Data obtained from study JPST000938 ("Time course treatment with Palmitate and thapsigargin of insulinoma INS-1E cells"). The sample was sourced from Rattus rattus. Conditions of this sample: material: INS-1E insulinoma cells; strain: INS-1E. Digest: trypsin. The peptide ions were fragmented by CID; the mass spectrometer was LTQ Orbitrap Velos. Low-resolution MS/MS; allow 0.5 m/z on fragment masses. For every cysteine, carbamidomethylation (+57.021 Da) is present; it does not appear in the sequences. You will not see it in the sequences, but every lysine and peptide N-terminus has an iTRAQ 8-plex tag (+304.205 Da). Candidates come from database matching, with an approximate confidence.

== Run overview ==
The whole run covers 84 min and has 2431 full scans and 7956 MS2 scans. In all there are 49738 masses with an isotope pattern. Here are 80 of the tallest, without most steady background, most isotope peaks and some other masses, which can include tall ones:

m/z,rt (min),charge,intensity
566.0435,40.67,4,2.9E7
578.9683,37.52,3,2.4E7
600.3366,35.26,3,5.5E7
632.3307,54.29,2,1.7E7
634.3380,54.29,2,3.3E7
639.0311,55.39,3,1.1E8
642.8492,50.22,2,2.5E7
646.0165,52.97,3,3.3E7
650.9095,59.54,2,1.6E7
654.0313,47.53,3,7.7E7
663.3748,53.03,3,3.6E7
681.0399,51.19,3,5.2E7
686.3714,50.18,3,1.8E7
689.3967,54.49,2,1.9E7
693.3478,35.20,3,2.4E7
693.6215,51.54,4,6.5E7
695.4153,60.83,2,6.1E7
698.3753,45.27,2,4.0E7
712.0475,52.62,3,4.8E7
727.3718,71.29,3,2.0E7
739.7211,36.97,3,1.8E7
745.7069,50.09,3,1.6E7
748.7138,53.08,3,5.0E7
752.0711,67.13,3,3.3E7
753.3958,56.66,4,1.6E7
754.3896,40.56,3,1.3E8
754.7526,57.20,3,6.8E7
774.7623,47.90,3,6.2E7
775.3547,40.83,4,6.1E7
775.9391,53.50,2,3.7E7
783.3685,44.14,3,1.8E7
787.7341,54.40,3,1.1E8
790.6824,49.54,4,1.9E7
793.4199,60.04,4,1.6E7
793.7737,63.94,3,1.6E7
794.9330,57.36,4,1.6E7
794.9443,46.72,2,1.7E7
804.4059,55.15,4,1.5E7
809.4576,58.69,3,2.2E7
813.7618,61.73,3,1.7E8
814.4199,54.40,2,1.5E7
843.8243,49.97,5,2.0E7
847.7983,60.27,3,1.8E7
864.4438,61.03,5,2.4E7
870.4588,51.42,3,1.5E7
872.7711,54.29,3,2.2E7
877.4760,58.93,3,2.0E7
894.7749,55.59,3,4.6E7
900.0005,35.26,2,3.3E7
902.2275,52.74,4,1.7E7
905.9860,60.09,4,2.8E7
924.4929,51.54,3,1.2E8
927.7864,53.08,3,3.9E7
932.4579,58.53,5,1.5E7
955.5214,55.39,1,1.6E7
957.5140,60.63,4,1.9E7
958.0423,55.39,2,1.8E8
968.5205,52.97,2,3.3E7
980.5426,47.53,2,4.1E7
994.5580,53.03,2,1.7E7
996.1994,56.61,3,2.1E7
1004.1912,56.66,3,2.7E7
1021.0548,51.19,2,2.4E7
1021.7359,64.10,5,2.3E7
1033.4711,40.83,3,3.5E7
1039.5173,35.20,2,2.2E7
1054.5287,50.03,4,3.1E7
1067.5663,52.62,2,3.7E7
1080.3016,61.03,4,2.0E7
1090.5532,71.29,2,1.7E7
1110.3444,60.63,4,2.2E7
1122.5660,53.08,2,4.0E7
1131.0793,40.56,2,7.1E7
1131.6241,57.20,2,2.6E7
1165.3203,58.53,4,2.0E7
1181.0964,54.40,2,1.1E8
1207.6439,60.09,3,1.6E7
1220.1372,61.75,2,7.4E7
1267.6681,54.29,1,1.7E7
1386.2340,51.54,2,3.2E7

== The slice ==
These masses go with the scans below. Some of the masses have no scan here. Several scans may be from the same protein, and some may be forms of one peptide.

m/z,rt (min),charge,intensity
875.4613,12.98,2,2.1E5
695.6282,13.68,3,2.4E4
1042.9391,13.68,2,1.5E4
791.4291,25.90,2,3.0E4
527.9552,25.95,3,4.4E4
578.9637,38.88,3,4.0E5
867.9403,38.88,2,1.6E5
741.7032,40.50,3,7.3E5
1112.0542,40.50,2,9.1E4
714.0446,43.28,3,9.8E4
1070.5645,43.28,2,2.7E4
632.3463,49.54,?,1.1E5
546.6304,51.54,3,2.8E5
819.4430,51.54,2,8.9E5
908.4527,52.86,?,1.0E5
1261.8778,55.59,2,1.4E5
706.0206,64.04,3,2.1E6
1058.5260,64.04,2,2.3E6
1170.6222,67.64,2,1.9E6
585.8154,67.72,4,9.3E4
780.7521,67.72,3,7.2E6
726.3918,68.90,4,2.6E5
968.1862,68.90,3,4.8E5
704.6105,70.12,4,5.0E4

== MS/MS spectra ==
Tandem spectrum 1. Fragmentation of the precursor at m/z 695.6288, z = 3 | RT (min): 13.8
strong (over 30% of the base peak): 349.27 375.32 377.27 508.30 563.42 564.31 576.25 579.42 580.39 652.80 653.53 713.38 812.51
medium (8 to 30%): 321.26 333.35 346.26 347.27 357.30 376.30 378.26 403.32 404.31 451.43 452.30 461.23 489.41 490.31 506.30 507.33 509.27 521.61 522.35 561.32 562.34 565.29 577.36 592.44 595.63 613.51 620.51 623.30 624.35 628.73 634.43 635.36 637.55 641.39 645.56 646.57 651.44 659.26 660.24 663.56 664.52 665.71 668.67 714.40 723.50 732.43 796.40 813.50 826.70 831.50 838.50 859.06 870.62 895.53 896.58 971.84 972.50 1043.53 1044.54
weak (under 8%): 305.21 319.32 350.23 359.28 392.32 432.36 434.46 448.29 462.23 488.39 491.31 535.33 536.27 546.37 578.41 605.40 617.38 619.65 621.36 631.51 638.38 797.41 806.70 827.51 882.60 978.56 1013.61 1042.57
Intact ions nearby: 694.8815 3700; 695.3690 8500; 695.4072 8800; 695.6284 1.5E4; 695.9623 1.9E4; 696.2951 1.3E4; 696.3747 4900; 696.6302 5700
Ion assignments: 346.26 y3 +NGR; 461.23 y4 +D; 576.25 y5 +D; 713.38 y6 +H; 812.51 y7 +V; 972.50 y8 +C; 1043.53 y9 +A; 522.35 y9^2; 645.56 y11^2 +VM[+15.9949]; 452.30 b1 +M[+15.9949]; 796.40 b5; 895.53 b6 +V; 1042.57 b7 +M[+15.9949]; 637.55 b9^2 +AC; 870.62 b13^2; 462.23 y4+i; 577.36 y5+i; 714.40 y6+i; 797.41 b5+i; 813.50 y7+i; 896.58 b6+i; 1044.54 y9+i
Proposed sequence: M[+15.9949]GGDDVM[+15.9949]ACVHDDNGR
How sure: 99%

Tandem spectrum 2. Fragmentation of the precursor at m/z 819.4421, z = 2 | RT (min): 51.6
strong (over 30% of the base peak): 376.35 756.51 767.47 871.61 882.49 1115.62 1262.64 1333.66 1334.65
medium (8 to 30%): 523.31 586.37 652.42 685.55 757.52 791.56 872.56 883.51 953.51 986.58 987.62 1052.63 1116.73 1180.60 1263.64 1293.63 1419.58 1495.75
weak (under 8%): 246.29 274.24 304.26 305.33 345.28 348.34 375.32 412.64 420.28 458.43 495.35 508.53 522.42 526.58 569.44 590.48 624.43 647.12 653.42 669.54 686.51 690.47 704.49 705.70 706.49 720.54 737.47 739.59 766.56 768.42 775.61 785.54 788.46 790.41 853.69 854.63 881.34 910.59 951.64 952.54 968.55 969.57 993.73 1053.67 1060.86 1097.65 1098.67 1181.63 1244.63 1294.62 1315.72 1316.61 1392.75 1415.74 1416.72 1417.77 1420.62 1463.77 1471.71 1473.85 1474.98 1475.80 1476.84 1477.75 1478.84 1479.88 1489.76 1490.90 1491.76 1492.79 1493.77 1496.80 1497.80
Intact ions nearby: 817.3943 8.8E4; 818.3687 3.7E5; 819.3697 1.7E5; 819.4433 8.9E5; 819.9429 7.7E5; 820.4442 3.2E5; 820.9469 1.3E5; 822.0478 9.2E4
Ion assignments: 246.29 y2 +AR; 345.28 y3 +V; 458.43 y4 +L; 586.37 y5 +Q; 685.55 y6 +V; 756.51 y7 +A; 871.61 y8 +D; 986.58 y9 +D; 1115.62 y10 +E; 1262.64 y11 +F; 376.35 b1 +A; 523.31 b2 +F; 652.42 b3 +E; 767.47 b4 +D; 882.49 b5 +D; 953.51 b6 +A; 1052.63 b7 +V; 1180.60 b8 +Q; 1293.63 b9 +L; 1392.75 b10 +V; 1463.77 b11 +A; 968.55 y9-H2O; 1097.65 y10-H2O; 1244.63 y11-H2O; 348.34 a1; 495.35 a2; 624.43 a3; 653.42 b3+i; 686.51 y6+i; 757.52 y7+i; 768.42 b4+i; 872.56 y8+i; 883.51 b5+i; 987.62 y9+i; 1053.67 b7+i; 1116.73 y10+i; 1181.63 b8+i; 1263.64 y11+i; 1294.62 b9+i
Proposed sequence: AFEDDAVQLVAR
How sure: 99%

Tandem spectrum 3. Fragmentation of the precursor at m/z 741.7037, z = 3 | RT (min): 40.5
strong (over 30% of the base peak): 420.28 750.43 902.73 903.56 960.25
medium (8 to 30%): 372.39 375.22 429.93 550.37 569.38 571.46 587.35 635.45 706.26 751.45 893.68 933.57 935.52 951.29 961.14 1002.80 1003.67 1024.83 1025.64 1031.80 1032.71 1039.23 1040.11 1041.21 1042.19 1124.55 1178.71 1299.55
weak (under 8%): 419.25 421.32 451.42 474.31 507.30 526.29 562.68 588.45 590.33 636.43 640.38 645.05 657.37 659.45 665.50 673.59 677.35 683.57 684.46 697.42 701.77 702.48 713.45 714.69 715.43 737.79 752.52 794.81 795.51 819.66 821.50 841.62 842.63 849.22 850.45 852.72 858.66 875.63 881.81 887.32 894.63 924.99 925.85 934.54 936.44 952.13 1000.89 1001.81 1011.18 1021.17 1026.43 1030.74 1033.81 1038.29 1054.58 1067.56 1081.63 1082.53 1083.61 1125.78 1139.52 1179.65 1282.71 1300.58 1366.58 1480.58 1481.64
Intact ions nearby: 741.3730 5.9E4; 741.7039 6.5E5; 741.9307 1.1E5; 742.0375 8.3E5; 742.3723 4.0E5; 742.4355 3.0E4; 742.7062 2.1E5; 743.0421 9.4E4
Ion assignments: 375.22 y3 +AER; 474.31 y4 +V; 587.35 y5 +L; 372.39 y6^2 +R; 858.66 y7 +D; 429.93 y7^2; 571.46 y10^2 +GPE; 645.05 y11^2 +F; 673.59 y12^2 +G; 902.73 y17^2; 420.28 b1 +D; 507.30 b2 +S; 635.45 b3 +Q; 750.43 b4 +D; 821.50 b5 +A; 935.52 b7 +GG; 1082.53 b8 +F; 1139.52 b9 +G; 875.63 b14^2; 924.99 b15^2 +V; 960.25 b16^2 +A; 569.38 y5-H2O; 893.68 y17-H2O^2; 421.32 b1+i; 588.45 y5+i; 636.43 b3+i; 751.45 b4+i; 936.44 b7+i; 1083.61 b8+i
Proposed sequence: DSQDAGGFGPEDRLVAER
How sure: 99%

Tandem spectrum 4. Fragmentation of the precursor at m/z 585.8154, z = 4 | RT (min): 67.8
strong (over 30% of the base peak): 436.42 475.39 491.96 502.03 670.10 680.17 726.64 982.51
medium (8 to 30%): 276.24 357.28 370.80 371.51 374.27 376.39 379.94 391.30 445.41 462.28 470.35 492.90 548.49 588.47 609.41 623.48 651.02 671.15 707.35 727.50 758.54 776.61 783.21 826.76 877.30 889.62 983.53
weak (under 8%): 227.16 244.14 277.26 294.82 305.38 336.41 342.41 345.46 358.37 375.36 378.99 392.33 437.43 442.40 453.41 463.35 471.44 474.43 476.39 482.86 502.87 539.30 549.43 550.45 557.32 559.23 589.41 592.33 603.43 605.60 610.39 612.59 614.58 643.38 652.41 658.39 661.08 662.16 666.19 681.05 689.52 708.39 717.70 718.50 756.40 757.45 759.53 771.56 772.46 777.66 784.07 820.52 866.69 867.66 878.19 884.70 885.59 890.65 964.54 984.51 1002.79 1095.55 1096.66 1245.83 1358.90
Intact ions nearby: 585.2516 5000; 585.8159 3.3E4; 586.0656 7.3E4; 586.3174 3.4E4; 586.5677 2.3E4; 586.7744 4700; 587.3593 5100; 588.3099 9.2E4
Ion assignments: 276.24 y2 +TR; 391.30 y3 +D; 462.28 y4 +A; 609.41 y5 +F; 756.40 y6 +M[+15.9949]; 982.51 y8 +PE; 491.96 y8^2; 1095.55 y9 +I; 548.49 y9^2; 670.10 y11^2 +DQ; 726.64 y12^2 +L; 783.21 y13^2 +L; 826.76 y14^2 +S; 877.30 y15^2 +T; 376.39 b1 +A; 475.39 b2 +V; 588.47 b3 +I; 689.52 b4 +T; 776.61 b5 +S; 889.62 b6 +L; 1002.79 b7 +L; 502.03 b7^2; 1245.83 b9 +DQ; 623.48 b9^2; 1358.90 b10 +I; 680.17 b10^2; 374.27 y3-NH3; 592.33 y5-NH3; 758.54 b5-H2O; 445.41 b6^2 or y4-NH3; 392.33 y3+i; 463.35 y4+i; 476.39 b2+i; 589.41 b3+i; 610.39 y5+i; 757.45 y6+i; 759.53 b5-H2O+i; 777.66 b5+i; 890.65 b6+i; 983.53 y8+i
Proposed sequence: AVITSLLDQIPEM[+15.9949]FADTR
How sure: 99%

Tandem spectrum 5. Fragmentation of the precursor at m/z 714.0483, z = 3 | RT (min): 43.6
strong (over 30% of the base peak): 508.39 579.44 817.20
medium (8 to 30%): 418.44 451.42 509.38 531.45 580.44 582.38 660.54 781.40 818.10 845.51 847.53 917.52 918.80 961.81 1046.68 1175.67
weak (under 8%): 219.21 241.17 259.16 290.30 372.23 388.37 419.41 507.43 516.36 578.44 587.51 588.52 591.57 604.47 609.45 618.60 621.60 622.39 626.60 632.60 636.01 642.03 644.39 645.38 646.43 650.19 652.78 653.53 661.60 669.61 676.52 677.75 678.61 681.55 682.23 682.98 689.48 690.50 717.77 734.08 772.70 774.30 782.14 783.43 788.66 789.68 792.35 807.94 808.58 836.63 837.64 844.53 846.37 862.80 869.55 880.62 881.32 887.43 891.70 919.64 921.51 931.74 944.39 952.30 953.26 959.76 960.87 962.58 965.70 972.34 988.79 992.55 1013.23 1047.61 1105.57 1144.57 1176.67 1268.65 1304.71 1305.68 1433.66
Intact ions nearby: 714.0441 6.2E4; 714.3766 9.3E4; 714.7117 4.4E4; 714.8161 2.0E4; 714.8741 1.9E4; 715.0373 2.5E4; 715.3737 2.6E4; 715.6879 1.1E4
Ion assignments: 451.42 y1 +K; 508.39 y2 +G; 579.44 y3 +A; 965.70 y6 +EEQ; 418.44 b1 +I; 531.45 b2 +L; 660.54 b3 +E; 788.66 b4 +Q; 917.52 b5 +E; 1046.68 b6 +E; 1175.67 b7 +E; 1304.71 b8 +E; 1433.66 b9 +E; 781.40 b10^2 +Q; 817.20 b11^2 +A; 845.51 b12^2 +G; 689.48 y4-H2O; 690.50 y4-NH3; 419.41 b1+i; 509.38 y2+i; 580.44 y3+i; 661.60 b3+i; 789.68 b4+i; 1047.61 b6+i; 1176.67 b7+i; 1305.68 b8+i
Proposed sequence: ILEQEEEEEQAGK
How sure: 90%

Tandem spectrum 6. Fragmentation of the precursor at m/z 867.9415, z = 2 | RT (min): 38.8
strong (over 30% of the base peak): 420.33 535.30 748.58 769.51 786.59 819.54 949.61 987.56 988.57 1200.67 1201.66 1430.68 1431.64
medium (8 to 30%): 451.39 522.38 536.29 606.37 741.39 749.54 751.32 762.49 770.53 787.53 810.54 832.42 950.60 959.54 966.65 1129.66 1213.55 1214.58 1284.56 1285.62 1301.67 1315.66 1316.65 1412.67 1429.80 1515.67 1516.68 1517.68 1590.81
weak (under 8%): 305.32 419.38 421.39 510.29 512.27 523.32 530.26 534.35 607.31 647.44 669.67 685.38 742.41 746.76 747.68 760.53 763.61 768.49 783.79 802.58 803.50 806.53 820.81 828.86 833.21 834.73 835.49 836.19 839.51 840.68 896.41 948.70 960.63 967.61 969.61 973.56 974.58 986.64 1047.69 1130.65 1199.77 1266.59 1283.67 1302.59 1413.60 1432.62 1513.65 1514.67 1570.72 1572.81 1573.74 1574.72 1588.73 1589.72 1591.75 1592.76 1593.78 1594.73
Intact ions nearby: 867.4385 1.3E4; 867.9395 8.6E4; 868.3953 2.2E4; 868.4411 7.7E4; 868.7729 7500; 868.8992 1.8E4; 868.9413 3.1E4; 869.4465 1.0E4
Ion assignments: 451.39 y1 +K; 522.38 y2 +A; 748.58 y4 +PE; 966.65 y5 +W[+31.9898]; 1129.66 y6 +Y; 1200.67 y7 +A; 1315.66 y8 +D; 420.33 b1 +D; 535.30 b2 +D; 606.37 b3 +A; 769.51 b4 +Y; 987.56 b5 +W[+31.9898]; 1213.55 b7 +PE; 1284.56 b8 +A; 751.32 b4-H2O; 969.61 b5-H2O; 1266.59 b8-H2O; 741.39 a4; 959.54 a5; 421.39 b1+i; 523.32 y2+i; 536.29 b2+i; 607.31 b3+i; 749.54 y4+i; 770.53 b4+i; 967.61 y5+i; 988.57 b5+i; 1130.65 y6+i; 1201.66 y7+i; 1214.58 b7+i; 1285.62 b8+i; 1316.65 y8+i
Proposed sequence: DDAYW[+31.9898]PEAK
How sure: 90%

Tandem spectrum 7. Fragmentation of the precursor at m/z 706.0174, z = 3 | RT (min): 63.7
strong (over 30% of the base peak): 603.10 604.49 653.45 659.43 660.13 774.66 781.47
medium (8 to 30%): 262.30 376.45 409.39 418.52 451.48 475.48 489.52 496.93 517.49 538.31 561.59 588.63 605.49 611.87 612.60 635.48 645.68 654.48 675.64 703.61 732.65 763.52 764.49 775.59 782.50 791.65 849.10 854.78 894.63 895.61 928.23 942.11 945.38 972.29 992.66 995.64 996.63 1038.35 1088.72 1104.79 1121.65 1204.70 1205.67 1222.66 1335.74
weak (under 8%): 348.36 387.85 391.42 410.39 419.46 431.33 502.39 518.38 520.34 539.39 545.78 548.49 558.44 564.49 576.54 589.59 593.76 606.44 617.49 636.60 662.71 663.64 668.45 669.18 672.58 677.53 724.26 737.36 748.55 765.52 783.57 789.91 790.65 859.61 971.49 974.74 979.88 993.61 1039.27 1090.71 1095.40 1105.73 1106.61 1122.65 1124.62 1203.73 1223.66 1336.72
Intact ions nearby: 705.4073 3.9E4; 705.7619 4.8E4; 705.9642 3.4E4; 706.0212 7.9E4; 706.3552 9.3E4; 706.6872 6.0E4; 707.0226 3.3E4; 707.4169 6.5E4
Ion assignments: 262.30 y2 +SR; 409.39 y3 +F; 538.31 y4 +E; 653.45 y5 +D; 781.47 y6 +Q; 894.63 y7 +L; 995.64 y8 +T; 1124.62 y9 +E; 376.45 b1 +A; 475.48 b2 +V; 604.49 b3 +E; 703.61 b4 +V; 774.66 b5 +A; 992.66 b6 +W[+31.9898]; 1121.65 b7 +E; 561.59 b7^2; 1222.66 b8 +T; 611.87 b8^2; 1335.74 b9 +L; 732.65 b10^2 +Q; 854.78 b12^2 +DE; 928.23 b13^2 +F; 635.48 y5-H2O; 763.52 y6-H2O; 489.52 y8-H2O^2; 1106.61 y9-H2O; 974.74 b6-H2O; 603.10 b8-H2O^2; 659.43 b9-H2O^2; 348.36 a1; 576.54 a3; 410.39 y3+i; 539.39 y4+i; 605.49 b3+i; 654.48 y5+i; 775.59 b5+i; 782.50 y6+i; 895.61 y7+i; 993.61 b6+i; 996.63 y8+i; 1122.65 b7+i; 1223.66 b8+i; 1336.72 b9+i
Proposed sequence: AVEVAW[+31.9898]ETLQDEFSR
How sure: 90%

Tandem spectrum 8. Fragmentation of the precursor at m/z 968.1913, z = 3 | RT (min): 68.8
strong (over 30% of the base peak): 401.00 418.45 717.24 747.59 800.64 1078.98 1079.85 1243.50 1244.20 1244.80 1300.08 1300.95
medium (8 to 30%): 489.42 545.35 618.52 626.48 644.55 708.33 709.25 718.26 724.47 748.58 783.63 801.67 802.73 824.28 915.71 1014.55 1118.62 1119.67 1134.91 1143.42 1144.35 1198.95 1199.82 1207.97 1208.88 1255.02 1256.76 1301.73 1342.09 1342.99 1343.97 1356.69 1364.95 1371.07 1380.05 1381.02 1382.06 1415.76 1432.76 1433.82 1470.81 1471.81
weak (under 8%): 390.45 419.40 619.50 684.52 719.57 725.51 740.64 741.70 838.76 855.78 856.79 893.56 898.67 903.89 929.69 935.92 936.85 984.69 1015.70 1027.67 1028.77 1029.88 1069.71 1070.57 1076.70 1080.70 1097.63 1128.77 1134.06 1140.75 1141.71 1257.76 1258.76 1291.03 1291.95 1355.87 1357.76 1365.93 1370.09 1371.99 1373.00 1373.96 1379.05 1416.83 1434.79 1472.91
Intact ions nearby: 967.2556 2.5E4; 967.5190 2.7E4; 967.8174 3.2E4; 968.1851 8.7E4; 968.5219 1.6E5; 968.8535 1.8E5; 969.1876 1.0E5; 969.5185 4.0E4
Ion assignments: 545.35 y4; 800.64 y6 +VR; 401.00 y6^2; 915.71 y7 +D; 1432.76 y11; 717.24 y11^2; 824.28 y13^2 +VD; 1078.98 y18^2; 1143.42 y19^2 +E; 1207.97 y20^2 +E; 1243.50 y21^2 +A; 418.45 b1 +L; 489.42 b2 +A; 618.52 b3 +E; 747.59 b4 +E; 1256.76 b9; 1355.87 b10 +V; 1470.81 b11 +D; 1300.08 b20^2; 1364.95 b21^2 +E; 684.52 y5-NH3; 783.63 y6-NH3; 898.67 y7-NH3; 1027.67 y8-NH3; 1140.75 y9-NH3; 390.45 a1; 929.69 a6; 419.40 b1+i; 619.50 b3+i; 748.58 b4+i; 801.67 y6+i; 1141.71 y9-NH3+i; 1257.76 b9+i; 1433.82 y11+i; 1471.81 b11+i
Proposed sequence: LAEEPLGLEVDQFLEDVRLQER
How sure: 90%

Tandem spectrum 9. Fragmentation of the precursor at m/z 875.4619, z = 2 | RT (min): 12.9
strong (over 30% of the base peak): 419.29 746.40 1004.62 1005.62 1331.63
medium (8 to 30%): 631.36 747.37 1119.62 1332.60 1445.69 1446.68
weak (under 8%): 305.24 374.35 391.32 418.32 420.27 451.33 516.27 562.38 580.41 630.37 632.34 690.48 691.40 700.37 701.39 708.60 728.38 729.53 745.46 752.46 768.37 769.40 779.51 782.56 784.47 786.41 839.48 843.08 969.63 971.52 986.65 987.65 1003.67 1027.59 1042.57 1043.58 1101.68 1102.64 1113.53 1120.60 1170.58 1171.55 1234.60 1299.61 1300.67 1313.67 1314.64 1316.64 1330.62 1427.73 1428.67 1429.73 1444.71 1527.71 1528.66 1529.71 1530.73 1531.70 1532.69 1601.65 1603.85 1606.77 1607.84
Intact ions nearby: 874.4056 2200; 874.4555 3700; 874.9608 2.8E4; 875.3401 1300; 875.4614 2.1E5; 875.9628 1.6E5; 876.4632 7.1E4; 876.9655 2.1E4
Ion assignments: 451.33 y1 +K; 580.41 y2 +E; 708.60 y3 +Q; 779.51 y4 +A; 1004.62 y6 +PQ; 1119.62 y7 +D; 1331.63 y9 +PD; 419.29 b1 +N; 516.27 b2 +P; 631.36 b3 +D; 746.40 b4 +D; 971.52 b6 +PQ; 1042.57 b7 +A; 1170.58 b8 +Q; 1299.61 b9 +E; 691.40 y3-NH3; 986.65 y6-H2O; 420.27 b1+i; 632.34 b3+i; 747.37 b4+i; 1005.62 y6+i; 1043.58 b7+i; 1120.60 y7+i; 1171.55 b8+i; 1300.67 b9+i; 1332.60 y9+i
Proposed sequence: NPDDPQAQEK
How sure: 99%

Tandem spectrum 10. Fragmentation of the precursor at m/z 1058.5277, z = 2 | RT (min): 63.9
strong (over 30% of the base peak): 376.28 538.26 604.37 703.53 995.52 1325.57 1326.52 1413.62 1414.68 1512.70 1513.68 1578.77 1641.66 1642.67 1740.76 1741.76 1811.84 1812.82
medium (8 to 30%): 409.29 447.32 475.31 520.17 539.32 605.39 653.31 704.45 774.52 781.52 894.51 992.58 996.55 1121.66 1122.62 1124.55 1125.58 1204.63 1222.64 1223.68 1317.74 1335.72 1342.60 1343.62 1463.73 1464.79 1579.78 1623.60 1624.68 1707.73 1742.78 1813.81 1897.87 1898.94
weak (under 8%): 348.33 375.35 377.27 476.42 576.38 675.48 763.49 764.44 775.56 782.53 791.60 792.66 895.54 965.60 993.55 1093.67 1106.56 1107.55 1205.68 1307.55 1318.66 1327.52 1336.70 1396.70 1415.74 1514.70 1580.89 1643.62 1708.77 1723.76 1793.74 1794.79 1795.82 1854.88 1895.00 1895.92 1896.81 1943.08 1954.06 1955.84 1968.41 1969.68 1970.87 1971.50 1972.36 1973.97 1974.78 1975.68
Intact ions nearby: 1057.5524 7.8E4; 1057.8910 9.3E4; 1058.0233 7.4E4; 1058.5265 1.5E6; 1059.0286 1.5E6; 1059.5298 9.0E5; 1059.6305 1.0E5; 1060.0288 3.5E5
The same neutral mass as scan 7, in a different charge state and at about the same time. The peaks in common include scan 7's b9, y3, y4, y5, y6, y7, y8 and y9.
Ion assignments: 409.29 y3 +FSR; 538.26 y4 +E; 653.31 y5 +D; 781.52 y6 +Q; 894.51 y7 +L; 995.52 y8 +T; 1124.55 y9 +E; 1342.60 y10 +W[+31.9898]; 1413.62 y11 +A; 1512.70 y12 +V; 1641.66 y13 +E; 1740.76 y14 +V; 376.28 b1 +A; 475.31 b2 +V; 604.37 b3 +E; 703.53 b4 +V; 774.52 b5 +A; 992.58 b6 +W[+31.9898]; 1121.66 b7 +E; 1222.64 b8 +T; 1335.72 b9 +L; 1463.73 b10 +Q; 1578.77 b11 +D; 1707.73 b12 +E; 1854.88 b13 +F; 520.17 y4-H2O; 1106.56 y9-H2O; 1107.55 y9-NH3; 1325.57 y10-NH3; 1396.70 y11-NH3; 1723.76 y14-NH3; 1204.63 b8-H2O; 1317.74 b9-H2O; 348.33 a1; 447.32 a2; 576.38 a3; 675.48 a4; 1093.67 a7; 377.27 b1+i; 476.42 b2+i; 539.32 y4+i; 605.39 b3+i; 704.45 b4+i; 775.56 b5+i; 782.53 y6+i; 895.54 y7+i; 993.55 b6+i; 996.55 y8+i; 1122.62 b7+i; 1125.58 y9+i; 1205.68 b8-H2O+i; 1223.68 b8+i; 1318.66 b9-H2O+i; 1326.52 y10-NH3+i; 1336.70 b9+i; 1343.62 y10+i; 1414.68 y11+i; 1464.79 b10+i; 1513.68 y12+i; 1579.78 b11+i; 1642.67 y13+i; 1708.77 b12+i; 1741.76 y14+i
Proposed sequence: AVEVAW[+31.9898]ETLQDEFSR
How sure: 90%

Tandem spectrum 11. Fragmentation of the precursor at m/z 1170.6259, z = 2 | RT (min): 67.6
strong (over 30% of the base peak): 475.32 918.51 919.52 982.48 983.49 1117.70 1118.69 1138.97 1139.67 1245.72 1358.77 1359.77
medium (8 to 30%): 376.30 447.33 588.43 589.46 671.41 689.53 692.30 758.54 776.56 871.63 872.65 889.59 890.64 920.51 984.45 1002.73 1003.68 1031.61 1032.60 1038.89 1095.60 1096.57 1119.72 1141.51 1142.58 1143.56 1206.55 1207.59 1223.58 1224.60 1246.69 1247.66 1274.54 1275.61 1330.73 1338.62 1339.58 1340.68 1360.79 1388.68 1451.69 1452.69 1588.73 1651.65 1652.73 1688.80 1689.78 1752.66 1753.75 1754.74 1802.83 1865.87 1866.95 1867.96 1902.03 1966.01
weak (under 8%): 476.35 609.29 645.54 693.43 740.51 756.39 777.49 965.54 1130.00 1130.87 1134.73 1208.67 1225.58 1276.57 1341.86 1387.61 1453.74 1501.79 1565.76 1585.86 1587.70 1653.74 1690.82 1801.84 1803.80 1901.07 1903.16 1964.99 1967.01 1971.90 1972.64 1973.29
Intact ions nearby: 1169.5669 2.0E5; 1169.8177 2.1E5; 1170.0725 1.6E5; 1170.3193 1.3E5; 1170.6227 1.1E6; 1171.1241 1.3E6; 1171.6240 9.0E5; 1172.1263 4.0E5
The same neutral mass as scan 4, at another charge and at about the same time. Shared peaks include scan 4's b6, b7, b9, b10, y5, y6, y8 and y9.
Ion assignments: 609.29 y5; 756.39 y6 +M[+15.9949]; 982.48 y8 +PE; 1095.60 y9 +I; 1223.58 y10 +Q; 1338.62 y11 +D; 1451.69 y12 +L; 1865.87 y16; 1964.99 y17 +V; 376.30 b1 +A; 475.32 b2 +V; 588.43 b3 +I; 689.53 b4 +T; 776.56 b5 +S; 889.59 b6 +L; 1002.73 b7 +L; 1117.70 b8 +D; 1245.72 b9 +Q; 1358.77 b10 +I; 965.54 y8-NH3; 1206.55 y10-NH3; 671.41 b4-H2O; 758.54 b5-H2O; 871.63 b6-H2O; 447.33 a2; 476.35 b2+i; 589.46 b3+i; 777.49 b5+i; 872.65 b6-H2O+i; 890.64 b6+i; 983.49 y8+i; 1003.68 b7+i; 1118.69 b8+i; 1207.59 y10-NH3+i; 1224.60 y10+i; 1246.69 b9+i; 1339.58 y11+i; 1359.77 b10+i; 1866.95 y16+i
Proposed sequence: AVITSLLDQIPEM[+15.9949]FADTR
How sure: 99%

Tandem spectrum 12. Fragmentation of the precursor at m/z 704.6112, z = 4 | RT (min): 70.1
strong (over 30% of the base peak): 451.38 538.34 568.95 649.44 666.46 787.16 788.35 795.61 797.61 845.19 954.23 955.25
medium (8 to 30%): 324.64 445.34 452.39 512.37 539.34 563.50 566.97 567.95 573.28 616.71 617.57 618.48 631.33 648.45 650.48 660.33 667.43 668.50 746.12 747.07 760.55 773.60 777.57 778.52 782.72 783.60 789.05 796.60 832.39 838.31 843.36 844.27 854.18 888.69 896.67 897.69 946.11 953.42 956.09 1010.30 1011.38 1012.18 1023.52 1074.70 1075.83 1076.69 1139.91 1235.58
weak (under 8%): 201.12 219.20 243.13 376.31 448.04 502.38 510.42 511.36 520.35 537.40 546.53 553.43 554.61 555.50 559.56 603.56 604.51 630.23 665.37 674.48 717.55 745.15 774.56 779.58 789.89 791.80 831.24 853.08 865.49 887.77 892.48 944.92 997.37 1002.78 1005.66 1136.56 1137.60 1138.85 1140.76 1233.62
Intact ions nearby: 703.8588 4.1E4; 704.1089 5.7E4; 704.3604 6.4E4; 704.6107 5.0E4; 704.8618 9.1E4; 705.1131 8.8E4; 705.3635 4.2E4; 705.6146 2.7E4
Ion assignments: no assignments
Proposed sequence: unidentified

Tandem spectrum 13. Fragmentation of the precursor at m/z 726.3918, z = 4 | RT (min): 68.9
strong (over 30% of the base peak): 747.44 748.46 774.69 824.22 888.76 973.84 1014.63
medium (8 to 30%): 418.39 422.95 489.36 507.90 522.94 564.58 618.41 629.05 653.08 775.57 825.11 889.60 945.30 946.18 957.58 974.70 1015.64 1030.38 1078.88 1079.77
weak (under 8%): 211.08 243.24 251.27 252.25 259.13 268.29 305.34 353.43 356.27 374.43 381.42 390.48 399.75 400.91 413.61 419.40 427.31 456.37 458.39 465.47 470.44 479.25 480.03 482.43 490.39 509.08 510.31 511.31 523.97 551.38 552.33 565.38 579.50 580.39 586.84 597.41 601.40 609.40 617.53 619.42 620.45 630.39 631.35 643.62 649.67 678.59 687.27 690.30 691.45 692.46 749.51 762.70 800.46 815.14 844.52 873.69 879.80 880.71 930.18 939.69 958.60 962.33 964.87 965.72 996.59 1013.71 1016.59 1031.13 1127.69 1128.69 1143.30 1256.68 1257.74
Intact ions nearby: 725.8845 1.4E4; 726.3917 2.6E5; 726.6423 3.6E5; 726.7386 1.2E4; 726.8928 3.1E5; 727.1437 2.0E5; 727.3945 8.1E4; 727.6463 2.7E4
Same neutral mass as scan 8, in a different charge state and at about the same time. The peaks in common include that scan's b2, b3, b4, b9, y6, y6^2, y13^2 and y18^2.
Ion assignments: 800.46 y6; 400.91 y6^2; 458.39 y7^2 +D; 522.94 y8^2 +E; 653.08 y10^2 +FL; 774.69 y12^2 +DQ; 824.22 y13^2 +V; 888.76 y14^2 +E; 945.30 y15^2 +L; 973.84 y16^2 +G; 1030.38 y17^2 +L; 1078.88 y18^2 +P; 418.39 b1 +L; 489.36 b2 +A; 618.41 b3 +E; 747.44 b4 +E; 422.95 b5^2 +P; 957.58 b6 +L; 1014.63 b7 +G; 507.90 b7^2; 1127.69 b8 +L; 564.58 b8^2; 1256.68 b9 +E; 629.05 b9^2; 873.69 b13^2; 930.18 b14^2 +L; 996.59 b7-H2O; 419.40 b1+i; 490.39 b2+i; 619.42 b3+i; 748.46 b4+i; 958.60 b6+i; 1015.64 b7+i; 1257.74 b9+i
Proposed sequence: LAEEPLGLEVDQFLEDVRLQER
How sure: 99%

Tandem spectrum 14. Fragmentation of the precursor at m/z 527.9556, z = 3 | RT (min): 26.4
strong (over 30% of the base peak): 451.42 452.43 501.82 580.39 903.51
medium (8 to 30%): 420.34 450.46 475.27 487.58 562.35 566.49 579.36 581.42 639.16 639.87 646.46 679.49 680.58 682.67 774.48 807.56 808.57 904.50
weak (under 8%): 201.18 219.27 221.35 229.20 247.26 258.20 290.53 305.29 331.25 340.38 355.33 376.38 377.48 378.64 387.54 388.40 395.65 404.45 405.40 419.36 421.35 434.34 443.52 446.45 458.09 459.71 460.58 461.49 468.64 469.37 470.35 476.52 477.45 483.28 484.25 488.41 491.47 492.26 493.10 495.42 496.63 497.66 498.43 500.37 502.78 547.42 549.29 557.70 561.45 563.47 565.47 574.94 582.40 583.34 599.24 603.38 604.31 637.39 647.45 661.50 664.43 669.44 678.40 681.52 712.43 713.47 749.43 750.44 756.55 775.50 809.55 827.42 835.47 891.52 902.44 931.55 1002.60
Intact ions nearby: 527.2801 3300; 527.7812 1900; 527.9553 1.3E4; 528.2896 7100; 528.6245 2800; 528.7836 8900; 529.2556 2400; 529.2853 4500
Ion assignments: 451.42 y1 +K; 580.39 y2 +E; 679.49 y3 +V; 420.34 b1 +D; 646.46 b3 +PE; 774.48 b4 +Q; 903.51 b5 +E; 1002.60 b6 +V; 501.82 b6^2; 566.49 b7^2 +E; 562.35 y2-H2O; 661.50 y3-H2O; 421.35 b1+i; 581.42 y2+i; 647.45 b3+i; 680.58 y3+i; 775.50 b4+i; 904.50 b5+i
Proposed sequence: DPEQEVEK
How sure: 99%

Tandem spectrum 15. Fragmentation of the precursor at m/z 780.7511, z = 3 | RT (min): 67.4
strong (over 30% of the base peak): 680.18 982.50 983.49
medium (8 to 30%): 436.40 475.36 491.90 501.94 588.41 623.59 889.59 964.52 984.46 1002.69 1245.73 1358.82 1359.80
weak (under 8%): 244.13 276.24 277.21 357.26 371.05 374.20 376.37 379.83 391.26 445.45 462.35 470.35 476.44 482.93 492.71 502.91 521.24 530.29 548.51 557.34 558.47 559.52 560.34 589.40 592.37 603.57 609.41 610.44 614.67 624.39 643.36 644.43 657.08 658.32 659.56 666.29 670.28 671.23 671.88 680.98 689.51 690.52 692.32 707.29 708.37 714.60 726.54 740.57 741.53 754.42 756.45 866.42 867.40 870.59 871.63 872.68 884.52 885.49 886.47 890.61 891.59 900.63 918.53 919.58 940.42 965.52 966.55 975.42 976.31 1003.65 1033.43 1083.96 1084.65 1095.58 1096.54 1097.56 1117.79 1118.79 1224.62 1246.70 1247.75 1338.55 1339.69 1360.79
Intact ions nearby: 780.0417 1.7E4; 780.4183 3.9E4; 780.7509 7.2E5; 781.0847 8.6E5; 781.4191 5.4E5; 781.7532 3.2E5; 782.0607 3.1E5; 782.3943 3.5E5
Same neutral mass as scan 4, at another charge and at about the same time. Recurring here: scan 4's y2, y3, y5, y6, y8, y8^2, y9 and y9^2.
Ion assignments: 276.24 y2 +TR; 391.26 y3 +D; 609.41 y5 +FA; 756.45 y6 +M[+15.9949]; 885.49 y7 +E; 982.50 y8 +P; 491.90 y8^2; 1095.58 y9 +I; 548.51 y9^2; 376.37 b1 +A; 475.36 b2 +V; 588.41 b3 +I; 689.51 b4 +T; 889.59 b6 +SL; 1002.69 b7 +L; 501.94 b7^2; 1117.79 b8 +D; 1245.73 b9 +Q; 623.59 b9^2; 1358.82 b10 +I; 680.18 b10^2; 374.20 y3-NH3; 592.37 y5-NH3; 964.52 y8-H2O; 871.63 b6-H2O; 476.44 b2+i; 589.40 b3+i; 610.44 y5+i; 690.52 b4+i; 872.68 b6-H2O+i; 886.47 y7+i; 890.61 b6+i; 983.49 y8+i; 1003.65 b7+i; 1096.54 y9+i; 1118.79 b8+i; 1246.70 b9+i; 1359.80 b10+i
Proposed sequence: AVITSLLDQIPEM[+15.9949]FADTR
How sure: 99%

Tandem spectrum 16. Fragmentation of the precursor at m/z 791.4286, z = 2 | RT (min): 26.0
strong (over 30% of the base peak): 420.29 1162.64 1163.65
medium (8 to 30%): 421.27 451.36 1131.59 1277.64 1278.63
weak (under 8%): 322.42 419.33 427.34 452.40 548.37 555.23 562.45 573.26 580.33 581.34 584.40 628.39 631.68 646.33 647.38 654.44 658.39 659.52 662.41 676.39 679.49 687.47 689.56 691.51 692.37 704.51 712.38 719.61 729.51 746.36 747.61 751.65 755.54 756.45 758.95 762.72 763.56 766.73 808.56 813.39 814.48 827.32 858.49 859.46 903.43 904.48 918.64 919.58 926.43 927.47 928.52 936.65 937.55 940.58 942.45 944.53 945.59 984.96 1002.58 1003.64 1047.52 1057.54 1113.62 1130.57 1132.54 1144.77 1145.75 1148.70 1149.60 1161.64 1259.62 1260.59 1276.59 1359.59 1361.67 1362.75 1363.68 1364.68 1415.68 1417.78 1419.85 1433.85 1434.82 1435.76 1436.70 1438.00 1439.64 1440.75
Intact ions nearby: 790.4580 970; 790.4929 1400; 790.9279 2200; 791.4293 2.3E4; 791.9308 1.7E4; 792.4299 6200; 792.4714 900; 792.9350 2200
The same neutral mass as scan 14, in a different charge state and at about the same time. The peaks in common include scan 14's b1, b3, b5, b6, y1, y2 and y3.
Ion assignments: 451.36 y1 +K; 580.33 y2 +E; 679.49 y3 +V; 808.56 y4 +E; 936.65 y5 +Q; 1162.64 y7 +PE; 420.29 b1 +D; 646.33 b3 +PE; 903.43 b5 +QE; 1002.58 b6 +V; 1131.59 b7 +E; 562.45 y2-H2O; 662.41 y3-NH3; 919.58 y5-NH3; 1144.77 y7-H2O; 421.27 b1+i; 452.40 y1+i; 581.34 y2+i; 647.38 b3+i; 904.48 b5+i; 937.55 y5+i; 1003.64 b6+i; 1132.54 b7+i; 1145.75 y7-H2O+i; 1163.65 y7+i
Proposed sequence: DPEQEVEK
How sure: 99%

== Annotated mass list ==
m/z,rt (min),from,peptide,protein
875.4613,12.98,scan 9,NPDDPQAQEK,Dnajb11
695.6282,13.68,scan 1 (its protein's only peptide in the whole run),M[+15.9949]GGDDVM[+15.9949]ACVHDDNGR,Frrs1l (rests on one peptide)
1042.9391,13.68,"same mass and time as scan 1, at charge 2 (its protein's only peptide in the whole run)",M[+15.9949]GGDDVM[+15.9949]ACVHDDNGR,Frrs1l (rests on one peptide)
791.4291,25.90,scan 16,DPEQEVEK,Srrt
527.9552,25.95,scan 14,DPEQEVEK,Srrt
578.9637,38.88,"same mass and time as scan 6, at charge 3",DDAYW[+31.9898]PEAK,Safb
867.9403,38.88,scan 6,DDAYW[+31.9898]PEAK,Safb
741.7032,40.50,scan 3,DSQDAGGFGPEDRLVAER,Plec
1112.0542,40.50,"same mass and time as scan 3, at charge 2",DSQDAGGFGPEDRLVAER,Plec
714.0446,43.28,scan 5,ILEQEEEEEQAGK,Srrt
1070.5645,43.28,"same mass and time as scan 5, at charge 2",ILEQEEEEEQAGK,Srrt
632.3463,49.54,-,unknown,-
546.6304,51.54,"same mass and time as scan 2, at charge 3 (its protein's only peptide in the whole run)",AFEDDAVQLVAR,Orc1 (rests on one peptide)
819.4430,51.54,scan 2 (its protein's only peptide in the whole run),AFEDDAVQLVAR,Orc1 (rests on one peptide)
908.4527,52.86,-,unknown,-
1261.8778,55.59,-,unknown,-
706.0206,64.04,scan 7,AVEVAW[+31.9898]ETLQDEFSR,Opa1
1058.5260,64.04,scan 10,AVEVAW[+31.9898]ETLQDEFSR,Opa1
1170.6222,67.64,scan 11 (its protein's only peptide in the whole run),AVITSLLDQIPEM[+15.9949]FADTR,Sec24c (rests on one peptide)
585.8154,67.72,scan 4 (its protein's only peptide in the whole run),AVITSLLDQIPEM[+15.9949]FADTR,Sec24c (rests on one peptide)
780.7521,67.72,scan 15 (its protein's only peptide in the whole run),AVITSLLDQIPEM[+15.9949]FADTR,Sec24c (rests on one peptide)
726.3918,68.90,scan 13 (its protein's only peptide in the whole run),LAEEPLGLEVDQFLEDVRLQER,Nop53 (rests on one peptide)
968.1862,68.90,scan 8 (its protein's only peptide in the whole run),LAEEPLGLEVDQFLEDVRLQER,Nop53 (rests on one peptide)
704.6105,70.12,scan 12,unknown,-

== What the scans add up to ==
- Scans 5, 14 and 16: 2 peptides of Arsenite-resistance protein 2 (Srrt, A0A8I6AM26, Rattus norvegicus). These scans cover residues 267-279 and 691-698 of its 874 residues.